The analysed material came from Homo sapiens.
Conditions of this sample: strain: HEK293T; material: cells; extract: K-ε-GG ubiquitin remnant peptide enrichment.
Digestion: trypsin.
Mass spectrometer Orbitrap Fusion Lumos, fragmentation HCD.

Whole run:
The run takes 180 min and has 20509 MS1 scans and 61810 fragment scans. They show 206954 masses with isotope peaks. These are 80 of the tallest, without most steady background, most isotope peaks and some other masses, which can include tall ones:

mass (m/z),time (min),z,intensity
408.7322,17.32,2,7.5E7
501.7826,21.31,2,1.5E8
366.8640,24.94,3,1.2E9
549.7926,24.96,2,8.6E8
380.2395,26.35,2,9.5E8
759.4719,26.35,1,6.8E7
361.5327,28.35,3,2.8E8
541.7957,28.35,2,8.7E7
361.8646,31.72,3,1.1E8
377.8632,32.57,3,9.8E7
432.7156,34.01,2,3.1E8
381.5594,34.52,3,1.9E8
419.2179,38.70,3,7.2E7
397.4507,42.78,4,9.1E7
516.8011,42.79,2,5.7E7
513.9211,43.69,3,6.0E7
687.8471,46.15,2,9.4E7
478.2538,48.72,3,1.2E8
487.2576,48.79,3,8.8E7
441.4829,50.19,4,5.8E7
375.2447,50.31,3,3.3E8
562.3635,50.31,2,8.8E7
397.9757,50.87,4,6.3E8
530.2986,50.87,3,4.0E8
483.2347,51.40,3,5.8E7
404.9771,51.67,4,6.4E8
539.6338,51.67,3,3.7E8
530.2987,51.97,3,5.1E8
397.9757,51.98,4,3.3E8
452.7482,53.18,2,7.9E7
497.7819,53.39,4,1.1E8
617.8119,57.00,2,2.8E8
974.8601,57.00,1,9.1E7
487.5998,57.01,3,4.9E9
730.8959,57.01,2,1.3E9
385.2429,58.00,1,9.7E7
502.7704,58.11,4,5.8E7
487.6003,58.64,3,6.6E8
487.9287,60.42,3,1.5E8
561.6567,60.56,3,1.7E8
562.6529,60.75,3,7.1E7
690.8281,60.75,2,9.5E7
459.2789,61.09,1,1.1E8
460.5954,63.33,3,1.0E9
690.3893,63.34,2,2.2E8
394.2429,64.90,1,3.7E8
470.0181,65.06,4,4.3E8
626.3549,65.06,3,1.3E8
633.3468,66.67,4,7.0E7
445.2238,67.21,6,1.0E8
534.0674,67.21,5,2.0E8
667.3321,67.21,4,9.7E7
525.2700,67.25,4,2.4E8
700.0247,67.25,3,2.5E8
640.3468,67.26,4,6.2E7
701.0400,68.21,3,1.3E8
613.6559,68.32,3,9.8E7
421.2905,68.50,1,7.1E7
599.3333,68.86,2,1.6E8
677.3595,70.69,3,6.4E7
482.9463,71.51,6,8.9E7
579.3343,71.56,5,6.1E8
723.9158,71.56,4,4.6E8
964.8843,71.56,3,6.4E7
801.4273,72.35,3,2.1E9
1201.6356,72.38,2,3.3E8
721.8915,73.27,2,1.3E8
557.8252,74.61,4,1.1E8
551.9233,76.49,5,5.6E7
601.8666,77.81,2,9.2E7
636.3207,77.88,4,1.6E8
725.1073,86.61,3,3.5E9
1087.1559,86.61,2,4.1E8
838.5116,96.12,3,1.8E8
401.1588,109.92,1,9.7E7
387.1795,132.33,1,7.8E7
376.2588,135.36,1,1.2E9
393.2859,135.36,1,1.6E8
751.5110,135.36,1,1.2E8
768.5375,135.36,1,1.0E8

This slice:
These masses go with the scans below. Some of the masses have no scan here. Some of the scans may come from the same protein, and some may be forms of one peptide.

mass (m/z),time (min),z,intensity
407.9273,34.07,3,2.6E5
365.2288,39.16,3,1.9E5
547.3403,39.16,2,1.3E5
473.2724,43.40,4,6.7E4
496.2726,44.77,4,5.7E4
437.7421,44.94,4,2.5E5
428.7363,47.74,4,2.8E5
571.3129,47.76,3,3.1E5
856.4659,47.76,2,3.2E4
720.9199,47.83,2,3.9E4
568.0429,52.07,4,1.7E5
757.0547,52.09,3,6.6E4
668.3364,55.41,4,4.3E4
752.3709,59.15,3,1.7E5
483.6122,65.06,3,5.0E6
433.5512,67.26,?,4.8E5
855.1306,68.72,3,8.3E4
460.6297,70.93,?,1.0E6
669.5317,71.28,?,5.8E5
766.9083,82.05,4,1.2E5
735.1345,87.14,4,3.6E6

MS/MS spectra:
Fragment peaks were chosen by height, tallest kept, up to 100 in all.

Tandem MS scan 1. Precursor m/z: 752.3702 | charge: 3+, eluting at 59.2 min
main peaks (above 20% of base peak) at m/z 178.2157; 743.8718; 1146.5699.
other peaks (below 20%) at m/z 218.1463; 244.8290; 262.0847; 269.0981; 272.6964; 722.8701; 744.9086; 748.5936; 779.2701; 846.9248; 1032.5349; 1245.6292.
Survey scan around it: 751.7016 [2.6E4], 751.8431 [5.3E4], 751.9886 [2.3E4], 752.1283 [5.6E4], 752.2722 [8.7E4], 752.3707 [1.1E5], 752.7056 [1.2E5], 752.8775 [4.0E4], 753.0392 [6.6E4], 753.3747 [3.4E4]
Call: TC[+57.0215]TTVAFTQVNSEDK[+114.0429]GALAK (probable)
Protein: Large ribosomal subunit protein eL8 (RPL7A, P62424)
Peak annotations:
218.1463 → y2
262.0847 → b2
846.9248 → y15(2+)
1032.5349 → y9
1146.5699 → y10
1245.6292 → y11

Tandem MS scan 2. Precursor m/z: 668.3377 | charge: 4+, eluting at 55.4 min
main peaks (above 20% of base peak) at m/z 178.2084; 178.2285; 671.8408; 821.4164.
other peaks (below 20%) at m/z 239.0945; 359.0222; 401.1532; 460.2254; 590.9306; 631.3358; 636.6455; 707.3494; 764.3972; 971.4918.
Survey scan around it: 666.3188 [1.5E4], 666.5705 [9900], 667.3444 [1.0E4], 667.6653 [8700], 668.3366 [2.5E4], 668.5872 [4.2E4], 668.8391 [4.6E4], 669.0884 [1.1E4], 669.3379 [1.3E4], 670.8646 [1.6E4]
Call: TK[+114.0429]C[+57.0215]LLNNADLAPHHPKDPVEMR (possible)
Protein: Receptor-type tyrosine-protein phosphatase S (PTPRS, Q13332), if the peptide is right
Peak annotations:
631.3358 → y5
671.8408 → y11(2+)
707.3494 → y12(2+)
821.4164 → y14(2+)
971.4918 → y8

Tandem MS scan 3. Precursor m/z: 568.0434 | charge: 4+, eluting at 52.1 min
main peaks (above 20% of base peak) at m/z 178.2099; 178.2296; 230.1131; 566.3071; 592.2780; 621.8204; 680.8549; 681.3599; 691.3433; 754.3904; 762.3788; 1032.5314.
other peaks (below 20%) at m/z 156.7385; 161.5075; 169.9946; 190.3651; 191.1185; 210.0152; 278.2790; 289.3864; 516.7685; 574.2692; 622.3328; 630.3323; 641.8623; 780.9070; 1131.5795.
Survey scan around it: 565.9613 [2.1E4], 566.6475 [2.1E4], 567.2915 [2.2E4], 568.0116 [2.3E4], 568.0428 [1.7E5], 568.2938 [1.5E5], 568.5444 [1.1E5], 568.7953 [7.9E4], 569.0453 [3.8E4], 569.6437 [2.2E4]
Call: KTC[+57.0215]TTVAFTQVNSEDKGALAK (probable)
Protein: Large ribosomal subunit protein eL8 (RPL7A, P62424)
Peak annotations:
230.1131 → TQ internal
516.7685 → y10(2+)
566.3071 → y11(2+)
574.2692 → b5-H2O
592.2780 → b5
621.8204 → y12-NH3(2+)
630.3323 → y12(2+)
680.8549 → y13(2+)
681.3599 → y13(2+) 13C
691.3433 → b6
754.3904 → y14(2+)
762.3788 → b7
780.9070 → y15-H2O(2+)
1032.5314 → y10

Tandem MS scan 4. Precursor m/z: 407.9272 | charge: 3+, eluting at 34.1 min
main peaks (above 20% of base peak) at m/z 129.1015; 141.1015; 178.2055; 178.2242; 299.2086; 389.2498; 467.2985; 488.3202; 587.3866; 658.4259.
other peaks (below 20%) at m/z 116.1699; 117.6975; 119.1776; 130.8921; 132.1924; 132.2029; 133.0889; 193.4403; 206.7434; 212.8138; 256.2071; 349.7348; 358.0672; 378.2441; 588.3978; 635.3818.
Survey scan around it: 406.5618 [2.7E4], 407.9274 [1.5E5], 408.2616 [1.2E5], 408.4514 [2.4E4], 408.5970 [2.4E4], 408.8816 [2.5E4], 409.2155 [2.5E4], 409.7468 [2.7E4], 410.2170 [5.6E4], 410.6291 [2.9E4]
Call: KVAPAPAVVK[+114.0429]K (probable); or KVAPAPAVVKK[+114.0429] (unlikely)
Protein: Large ribosomal subunit protein eL8 (RPL7A, P62424)
Peak annotations, assuming the first:
129.1015 → y1-H2O
141.1015 → b3-H2O(2+)
299.2086 → b3
378.2441 → y6(2+)
389.2498 → y2
467.2985 → b5
488.3202 → y3
587.3866 → y4
635.3818 → b7
658.4259 → y5

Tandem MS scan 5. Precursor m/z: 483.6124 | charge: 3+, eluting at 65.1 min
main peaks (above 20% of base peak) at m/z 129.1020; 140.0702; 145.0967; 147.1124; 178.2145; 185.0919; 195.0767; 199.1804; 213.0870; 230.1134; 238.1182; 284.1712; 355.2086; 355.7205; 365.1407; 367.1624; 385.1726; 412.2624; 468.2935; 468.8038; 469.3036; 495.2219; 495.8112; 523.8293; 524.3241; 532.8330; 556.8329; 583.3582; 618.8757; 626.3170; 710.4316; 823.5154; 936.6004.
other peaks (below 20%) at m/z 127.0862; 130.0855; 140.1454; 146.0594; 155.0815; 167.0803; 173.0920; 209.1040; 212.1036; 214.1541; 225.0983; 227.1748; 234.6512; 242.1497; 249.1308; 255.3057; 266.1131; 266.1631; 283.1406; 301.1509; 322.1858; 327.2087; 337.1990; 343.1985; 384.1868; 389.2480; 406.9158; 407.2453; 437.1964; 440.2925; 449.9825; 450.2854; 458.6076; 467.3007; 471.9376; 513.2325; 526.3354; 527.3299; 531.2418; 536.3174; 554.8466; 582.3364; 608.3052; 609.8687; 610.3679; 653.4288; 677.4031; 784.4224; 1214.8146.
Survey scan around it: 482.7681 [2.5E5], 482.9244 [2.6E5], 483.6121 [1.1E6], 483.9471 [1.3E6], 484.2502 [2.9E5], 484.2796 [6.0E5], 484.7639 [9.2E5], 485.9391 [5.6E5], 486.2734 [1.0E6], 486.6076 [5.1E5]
Call: [-17.0265]-QTATQLLK[+114.0429]LAHK (confident)
Protein: Large ribosomal subunit protein eL8 (RPL7A, P62424)
Peak annotations:
129.1020 → y1-H2O
130.0855 → y1-NH3
145.0967 → TA-CO internal
147.1124 → y1
155.0815 → TA-H2O internal
173.0920 → TA internal
185.0919 → a2
195.0767 → b2-H2O
199.1804 → LL-CO internal
209.1040 → AH internal
212.1036 → TQ-H2O internal
213.0870 → b2
214.1541 → QL-CO internal
227.1748 → LL internal
230.1134 → TQ internal
234.6512 → y4(2+)
242.1497 → QL internal
266.1131 → b3-H2O
266.1631 → y2-H2O
283.1406 → ATQ-H2O internal
284.1712 → y2
301.1509 → ATQ internal
322.1858 → LAH internal
337.1990 → y3-H2O
343.1985 → TQL internal
355.2086 → y3
355.7205 → y5(2+)
367.1624 → b4-H2O
385.1726 → b4
412.2624 → y6(2+)
450.2854 → y4-H2O
468.2935 → y4
468.8038 → y7(2+)
469.3036 → y7(2+) 13C
495.2219 → b5-H2O
513.2325 → b5
524.3241 → y8-NH3(2+)
532.8330 → y8(2+)
583.3582 → y9(2+)
608.3052 → b6-H2O
609.8687 → y10-H2O(2+)
610.3679 → y10-NH3(2+)
618.8757 → y10(2+)
626.3170 → b6
710.4316 → y5
823.5154 → y6
936.6004 → y7

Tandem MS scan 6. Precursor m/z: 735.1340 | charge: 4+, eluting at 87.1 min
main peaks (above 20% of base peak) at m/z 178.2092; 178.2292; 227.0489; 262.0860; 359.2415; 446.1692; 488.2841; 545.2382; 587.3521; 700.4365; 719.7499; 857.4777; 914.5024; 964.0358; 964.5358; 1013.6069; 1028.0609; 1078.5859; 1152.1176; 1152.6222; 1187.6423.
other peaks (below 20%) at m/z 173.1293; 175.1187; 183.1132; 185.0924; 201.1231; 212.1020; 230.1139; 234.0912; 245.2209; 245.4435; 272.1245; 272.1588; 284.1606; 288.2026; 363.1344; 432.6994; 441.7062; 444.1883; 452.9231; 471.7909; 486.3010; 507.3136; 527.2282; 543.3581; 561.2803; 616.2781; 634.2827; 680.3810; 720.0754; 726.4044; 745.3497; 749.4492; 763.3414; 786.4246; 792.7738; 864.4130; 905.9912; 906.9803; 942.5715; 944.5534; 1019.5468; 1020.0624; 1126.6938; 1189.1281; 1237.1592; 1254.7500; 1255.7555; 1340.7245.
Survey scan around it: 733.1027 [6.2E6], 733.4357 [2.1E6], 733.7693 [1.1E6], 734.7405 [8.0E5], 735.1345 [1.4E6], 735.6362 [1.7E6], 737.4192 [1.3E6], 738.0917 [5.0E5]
Call: TC[+57.0215]TTVAFTQVNSEDKGALAK[+114.0429]LVEAIR at M+1 (confident)
Protein: Large ribosomal subunit protein eL8 (RPL7A, P62424)
Peak annotations:
173.1293 → TV-CO internal
175.1187 → y1
183.1132 → TV-H2O internal
201.1231 → TV internal
212.1020 → TQ-H2O internal
230.1139 → TQ internal
234.0912 → a2
262.0860 → b2
272.1588 → TVA internal
288.2026 → y2
359.2415 → y3
363.1344 → b3
446.1692 → b4-H2O
471.7909 → y7(2+)
488.2841 → y4
507.3136 → y8(2+)
545.2382 → b5-H2O
587.3521 → y5
616.2781 → b6-H2O
634.2827 → b6
700.4365 → y6
749.4492 → y13(2+)
763.3414 → b7-H2O
857.4777 → y15(2+)
905.9912 → y16-NH3(2+)
914.5024 → y16(2+)
942.5715 → y7
964.0358 → y17(2+)
964.5358 → y17(2+) 13C
1013.6069 → y8
1019.5468 → y18-NH3(2+)
1028.0609 → y18(2+)
1078.5859 → y19(2+)
1126.6938 → y9
1152.1176 → y20(2+)
1152.6222 → y20(2+) 13C
1187.6423 → y21(2+)
1237.1592 → y22(2+)
1254.7500 → y11
1255.7555 → y11 13C

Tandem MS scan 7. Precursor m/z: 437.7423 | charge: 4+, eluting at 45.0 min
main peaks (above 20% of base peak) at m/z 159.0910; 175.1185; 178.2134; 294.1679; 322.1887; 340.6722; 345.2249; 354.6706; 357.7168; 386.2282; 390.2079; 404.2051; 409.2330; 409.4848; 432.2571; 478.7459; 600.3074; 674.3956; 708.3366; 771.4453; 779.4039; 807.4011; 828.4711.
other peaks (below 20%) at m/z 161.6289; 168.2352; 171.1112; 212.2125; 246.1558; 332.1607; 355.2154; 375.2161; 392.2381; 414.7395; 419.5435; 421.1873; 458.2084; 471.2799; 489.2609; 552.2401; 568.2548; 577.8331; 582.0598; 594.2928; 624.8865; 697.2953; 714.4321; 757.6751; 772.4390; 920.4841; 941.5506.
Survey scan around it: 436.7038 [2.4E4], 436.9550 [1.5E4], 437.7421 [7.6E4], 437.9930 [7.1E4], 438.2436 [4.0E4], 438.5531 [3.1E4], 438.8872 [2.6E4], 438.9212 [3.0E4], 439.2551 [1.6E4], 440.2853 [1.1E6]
Call: RHWGGNVLGPK[+114.0429]SVAR (confident)
Protein: Large ribosomal subunit protein eL8 (RPL7A, P62424)
Peak annotations:
159.0910 → imm(W)
171.1112 → LG internal
175.1185 → y1
246.1558 → y2
294.1679 → b2
345.2249 → y3
354.6706 → b6(2+)
386.2282 → y6(2+)
404.2051 → b7(2+)
414.7395 → y7(2+)
432.2571 → y4
471.2799 → y8(2+)
489.2609 → b9(2+)
577.8331 → y10(2+)
594.2928 → b5
674.3956 → y5
708.3366 → b6
771.4453 → y6
779.4039 → a7
807.4011 → b7
828.4711 → y7
920.4841 → b8
941.5506 → y8

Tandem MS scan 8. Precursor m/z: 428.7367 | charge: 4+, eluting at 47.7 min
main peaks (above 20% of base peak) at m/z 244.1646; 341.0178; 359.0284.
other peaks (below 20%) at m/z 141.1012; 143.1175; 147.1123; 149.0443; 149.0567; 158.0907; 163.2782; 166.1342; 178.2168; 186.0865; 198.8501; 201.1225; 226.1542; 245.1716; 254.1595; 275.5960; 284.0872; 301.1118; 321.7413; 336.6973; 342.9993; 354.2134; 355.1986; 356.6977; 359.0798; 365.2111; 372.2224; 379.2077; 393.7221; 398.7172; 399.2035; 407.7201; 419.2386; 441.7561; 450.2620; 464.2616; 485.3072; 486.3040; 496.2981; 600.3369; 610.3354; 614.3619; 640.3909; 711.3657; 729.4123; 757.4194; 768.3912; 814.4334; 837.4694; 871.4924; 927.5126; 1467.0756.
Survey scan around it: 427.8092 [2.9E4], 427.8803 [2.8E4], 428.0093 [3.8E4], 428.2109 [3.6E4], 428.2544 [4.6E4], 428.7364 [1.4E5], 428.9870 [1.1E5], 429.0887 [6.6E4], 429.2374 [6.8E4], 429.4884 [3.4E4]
Call: RPK[+114.0429]NFGIGQDIQPK (confident)
Protein: Large ribosomal subunit protein eL8 (RPL7A, P62424)
Peak annotations:
147.1123 → y1
226.1542 → y2-H2O
244.1646 → y2
254.1595 → b2
301.1118 → GQD internal
354.2134 → y3-H2O
355.1986 → y3-NH3
372.2224 → y3
379.2077 → b5(2+)
398.7172 → b6-H2O(2+)
399.2035 → b6-NH3(2+)
407.7201 → b6(2+)
464.2616 → b7(2+)
485.3072 → y4
496.2981 → b3
600.3369 → y5
610.3354 → b4
711.3657 → y6-NH3
729.4123 → a5
757.4194 → b5
768.3912 → y7-NH3
814.4334 → b6
927.5126 → b7

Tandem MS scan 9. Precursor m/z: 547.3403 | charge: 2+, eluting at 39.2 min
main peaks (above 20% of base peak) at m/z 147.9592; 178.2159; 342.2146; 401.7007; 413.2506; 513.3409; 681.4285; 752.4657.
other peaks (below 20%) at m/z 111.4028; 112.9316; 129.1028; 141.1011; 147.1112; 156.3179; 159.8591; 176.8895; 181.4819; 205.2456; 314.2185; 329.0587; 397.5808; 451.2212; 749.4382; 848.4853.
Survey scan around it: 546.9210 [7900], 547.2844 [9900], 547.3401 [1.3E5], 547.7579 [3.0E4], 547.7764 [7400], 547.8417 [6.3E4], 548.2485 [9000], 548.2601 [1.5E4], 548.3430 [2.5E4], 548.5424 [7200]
Call: K[+114.0429]VAPAPAVVK (confident)
Protein: Large ribosomal subunit protein eL8 (RPL7A, P62424)
Peak annotations:
129.1028 → y1-H2O
147.1112 → y1
314.2185 → a2
342.2146 → b2
413.2506 → b3
513.3409 → y5
681.4285 → y7
749.4382 → b7
752.4657 → y8
848.4853 → b8

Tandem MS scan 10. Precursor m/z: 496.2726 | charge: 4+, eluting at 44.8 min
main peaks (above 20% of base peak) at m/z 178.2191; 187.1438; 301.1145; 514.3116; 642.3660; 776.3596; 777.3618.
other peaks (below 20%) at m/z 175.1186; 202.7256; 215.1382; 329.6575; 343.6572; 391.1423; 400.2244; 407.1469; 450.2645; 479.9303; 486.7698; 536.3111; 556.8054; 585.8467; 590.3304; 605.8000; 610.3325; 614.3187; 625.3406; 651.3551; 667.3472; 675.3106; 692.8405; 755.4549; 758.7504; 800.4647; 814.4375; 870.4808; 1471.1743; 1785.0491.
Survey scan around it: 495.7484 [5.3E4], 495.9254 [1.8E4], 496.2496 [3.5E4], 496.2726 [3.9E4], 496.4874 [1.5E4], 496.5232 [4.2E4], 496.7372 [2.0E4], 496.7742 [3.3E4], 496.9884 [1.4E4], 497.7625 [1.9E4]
Against scan 8, this peptide measures about 270.14 Da heavier. The peaks in common include scan 8's b4 and b6. Moved by the same mass: that scan's y2 to 514.3116 (y3 here), y3 to 642.3660 (y4 here), y4 to 755.4549 (y5 here), y5 to 870.4808 (y6 here).
Call: RPK[+114.0429]NFGIGQDIQPK[+114.0429]R (likely)
Protein: Large ribosomal subunit protein eL8 (RPL7A, P62424), if the peptide is right
Peak annotations:
175.1186 → y1
301.1145 → GQD internal
400.2244 → y2-NH3
514.3116 → y3
556.8054 → b9(2+)
605.8000 → b10-NH3(2+)
610.3325 → b4
614.3187 → b10(2+)
625.3406 → y4-NH3
642.3660 → y4
755.4549 → y5
814.4375 → b6
870.4808 → y6

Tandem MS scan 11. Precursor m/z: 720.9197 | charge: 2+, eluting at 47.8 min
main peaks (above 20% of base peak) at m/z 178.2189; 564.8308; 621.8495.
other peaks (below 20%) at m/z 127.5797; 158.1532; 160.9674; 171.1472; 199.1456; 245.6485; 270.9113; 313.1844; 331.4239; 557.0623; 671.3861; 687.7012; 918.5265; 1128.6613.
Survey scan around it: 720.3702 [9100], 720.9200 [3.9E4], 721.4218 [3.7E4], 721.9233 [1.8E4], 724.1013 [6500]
Call: VVNPLFEK[+114.0429]RPK (likely); or VVNPLFEKRPK[+114.0429] (unlikely)
Protein: Large ribosomal subunit protein eL8 (RPL7A, P62424)
Peak annotations, assuming the first:
171.1472 → a2
199.1456 → b2
313.1844 → b3
564.8308 → y8(2+)
621.8495 → y9(2+)
671.3861 → y10(2+)
918.5265 → y6
1128.6613 → y8

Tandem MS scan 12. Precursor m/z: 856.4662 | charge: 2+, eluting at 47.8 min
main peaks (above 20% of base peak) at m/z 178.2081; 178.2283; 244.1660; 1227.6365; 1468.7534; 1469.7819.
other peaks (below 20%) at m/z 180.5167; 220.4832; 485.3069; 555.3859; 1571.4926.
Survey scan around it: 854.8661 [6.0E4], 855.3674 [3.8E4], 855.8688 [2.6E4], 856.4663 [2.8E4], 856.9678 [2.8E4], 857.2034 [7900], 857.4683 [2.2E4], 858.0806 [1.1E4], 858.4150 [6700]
Call: RPK[+114.0429]NFGIGQDIQPK (possible)
Protein: Large ribosomal subunit protein eL8 (RPL7A, P62424), if the peptide is right
Peak annotations:
244.1660 → y2
485.3069 → y4
1227.6365 → b10
1468.7534 → b12

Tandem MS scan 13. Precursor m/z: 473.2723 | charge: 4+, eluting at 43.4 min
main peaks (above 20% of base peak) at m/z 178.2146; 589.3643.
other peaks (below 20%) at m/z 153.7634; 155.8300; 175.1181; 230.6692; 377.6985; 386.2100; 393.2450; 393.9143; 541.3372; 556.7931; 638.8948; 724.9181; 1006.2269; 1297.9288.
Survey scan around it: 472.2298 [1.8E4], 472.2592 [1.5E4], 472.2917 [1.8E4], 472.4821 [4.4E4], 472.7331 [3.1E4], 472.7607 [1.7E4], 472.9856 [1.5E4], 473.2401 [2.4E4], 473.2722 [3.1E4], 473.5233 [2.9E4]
Call: AAGK[+114.0429]GDVPTK[+114.0429]RPPVLR (possible)
Protein: Large ribosomal subunit protein eL8 (RPL7A, P62424), if the peptide is right
Peak annotations:
175.1181 → y1
393.2450 → y9(3+)
589.3643 → y9(2+)
638.8948 → y10(2+)
724.9181 → y12(2+)

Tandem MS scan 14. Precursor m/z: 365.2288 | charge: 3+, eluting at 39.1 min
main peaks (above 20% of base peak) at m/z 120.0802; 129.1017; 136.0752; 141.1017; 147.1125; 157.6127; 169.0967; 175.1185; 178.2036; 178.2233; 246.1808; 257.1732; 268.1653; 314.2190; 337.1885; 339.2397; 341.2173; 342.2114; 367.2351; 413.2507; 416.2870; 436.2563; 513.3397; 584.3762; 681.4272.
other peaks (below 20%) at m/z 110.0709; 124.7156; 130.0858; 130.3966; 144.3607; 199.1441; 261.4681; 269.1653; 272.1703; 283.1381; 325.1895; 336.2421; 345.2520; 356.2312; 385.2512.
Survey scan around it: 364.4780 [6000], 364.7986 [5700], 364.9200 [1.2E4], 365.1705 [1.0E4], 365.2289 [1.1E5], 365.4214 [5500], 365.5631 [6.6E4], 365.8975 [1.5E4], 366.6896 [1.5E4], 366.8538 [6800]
The same neutral mass as scan 9, at another charge and at about the same time. Shared peaks include that scan's b2, b3, y1, y5 and y7.
Call: K[+114.0429]VAPAPAVVK (confident)
Protein: Large ribosomal subunit protein eL8 (RPL7A, P62424)
Peak annotations:
129.1017 → y1-H2O
130.0858 → y1-NH3
141.1017 → AP-CO internal
147.1125 → y1
169.0967 → AP internal
199.1441 → VV internal
246.1808 → y2
257.1732 → y5(2+)
268.1653 → VAP internal
314.2190 → a2
325.1895 → b2-NH3
337.1885 → APAP internal
341.2173 → y7(2+)
342.2114 → b2
345.2520 → y3
367.2351 → PAVV internal
385.2512 → a3
413.2507 → b3
416.2870 → y4
436.2563 → PAPAV internal
513.3397 → y5
584.3762 → y6
681.4272 → y7

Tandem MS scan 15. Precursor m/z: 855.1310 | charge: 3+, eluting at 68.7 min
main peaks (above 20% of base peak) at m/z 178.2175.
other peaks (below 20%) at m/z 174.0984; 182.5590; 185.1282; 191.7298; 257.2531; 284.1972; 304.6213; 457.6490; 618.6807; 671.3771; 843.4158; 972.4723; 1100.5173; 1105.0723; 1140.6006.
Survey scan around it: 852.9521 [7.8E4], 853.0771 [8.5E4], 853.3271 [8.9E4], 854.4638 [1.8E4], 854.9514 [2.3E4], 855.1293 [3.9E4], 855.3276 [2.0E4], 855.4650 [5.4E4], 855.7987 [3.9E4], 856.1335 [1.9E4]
Call: IAVAAASKPAVEIK[+114.0429]QEGDTFYIK (likely); or IAVAAASK[+114.0429]PAVEIKQEGDTFYIK (unlikely)
Protein: Cellular retinoic acid-binding protein 2 (CRABP2, P29373)
Peak annotations, assuming the first:
185.1282 → b2
284.1972 → b3
671.3771 → y5
843.4158 → y7
972.4723 → y8
1100.5173 → y9
1105.0723 → y19(2+)
1140.6006 → y20(2+)

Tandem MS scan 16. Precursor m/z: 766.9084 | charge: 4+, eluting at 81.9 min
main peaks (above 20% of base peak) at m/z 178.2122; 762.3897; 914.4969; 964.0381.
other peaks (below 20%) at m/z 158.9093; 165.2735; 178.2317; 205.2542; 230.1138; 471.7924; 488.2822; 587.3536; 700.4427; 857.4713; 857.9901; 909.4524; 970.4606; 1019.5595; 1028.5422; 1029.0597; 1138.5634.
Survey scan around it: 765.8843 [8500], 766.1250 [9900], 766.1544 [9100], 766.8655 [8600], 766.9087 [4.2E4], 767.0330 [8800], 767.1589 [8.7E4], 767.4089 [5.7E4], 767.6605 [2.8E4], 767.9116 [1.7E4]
Compared with scan 3, this peptide measures about 795.46 Da heavier. Shared peaks include scan 3's b7. Shifted by that mass, divided by the ion's charge: that scan's y10(2+) to 914.4969 (y16(2+) here), y11(2+) to 964.0381 (y17(2+) here).
Call: KTC[+57.0215]TTVAFTQVNSEDKGALAK[+114.0429]LVEAIR (likely); or KTC[+57.0215]TTVAFTQVNSEDK[+114.0429]GALAKLVEAIR (unlikely)
Protein: Large ribosomal subunit protein eL8 (RPL7A, P62424)
Peak annotations, assuming the first:
230.1138 → TQ internal
471.7924 → y7(2+)
488.2822 → y4
587.3536 → y5
700.4427 → y6
762.3897 → b7
857.4713 → y15(2+)
909.4524 → b8
914.4969 → y16(2+)
964.0381 → y17(2+)
1019.5595 → y18-NH3(2+)
1138.5634 → b10

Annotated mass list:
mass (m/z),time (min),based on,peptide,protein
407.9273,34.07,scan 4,KVAPAPAVVK[+114.0429]K (site uncertain),RPL7A
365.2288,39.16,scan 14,K[+114.0429]VAPAPAVVK,RPL7A
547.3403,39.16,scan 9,K[+114.0429]VAPAPAVVK,RPL7A
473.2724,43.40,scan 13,AAGK[+114.0429]GDVPTK[+114.0429]RPPVLR (only a guess),"RPL7A, if the peptide is right"
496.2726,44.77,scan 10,RPK[+114.0429]NFGIGQDIQPK[+114.0429]R (uncertain),"RPL7A, if the peptide is right"
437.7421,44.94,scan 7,RHWGGNVLGPK[+114.0429]SVAR,RPL7A
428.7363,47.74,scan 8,RPK[+114.0429]NFGIGQDIQPK,RPL7A
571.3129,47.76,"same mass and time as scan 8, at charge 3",RPK[+114.0429]NFGIGQDIQPK,RPL7A
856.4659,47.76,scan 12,RPK[+114.0429]NFGIGQDIQPK (uncertain),"RPL7A, if the peptide is right"
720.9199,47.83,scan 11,VVNPLFEK[+114.0429]RPK (site uncertain),RPL7A
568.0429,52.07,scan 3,KTC[+57.0215]TTVAFTQVNSEDKGALAK,RPL7A
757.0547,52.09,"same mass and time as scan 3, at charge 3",KTC[+57.0215]TTVAFTQVNSEDKGALAK,RPL7A
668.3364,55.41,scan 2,TK[+114.0429]C[+57.0215]LLNNADLAPHHPKDPVEMR (uncertain),"PTPRS, if the peptide is right"
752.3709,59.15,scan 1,TC[+57.0215]TTVAFTQVNSEDK[+114.0429]GALAK,RPL7A
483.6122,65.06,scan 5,[-17.0265]-QTATQLLK[+114.0429]LAHK,RPL7A
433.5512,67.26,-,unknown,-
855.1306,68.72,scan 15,IAVAAASKPAVEIK[+114.0429]QEGDTFYIK (site uncertain),CRABP2
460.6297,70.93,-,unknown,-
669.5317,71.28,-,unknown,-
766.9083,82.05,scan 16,KTC[+57.0215]TTVAFTQVNSEDKGALAK[+114.0429]LVEAIR (site uncertain),RPL7A
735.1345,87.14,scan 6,TC[+57.0215]TTVAFTQVNSEDKGALAK[+114.0429]LVEAIR at M+1,RPL7A

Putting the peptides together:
- Scans 1, 3, 4, 5, 6, 7, 8, 9, 11, 14 and 16: 10 peptides of Large ribosomal subunit protein eL8 (RPL7A, P62424). These scans cover residues 11-21, 27-48, 90-101, 197-223 and 235-249 of its 266 residues. Scans 10, 12 and 13 may belong here too.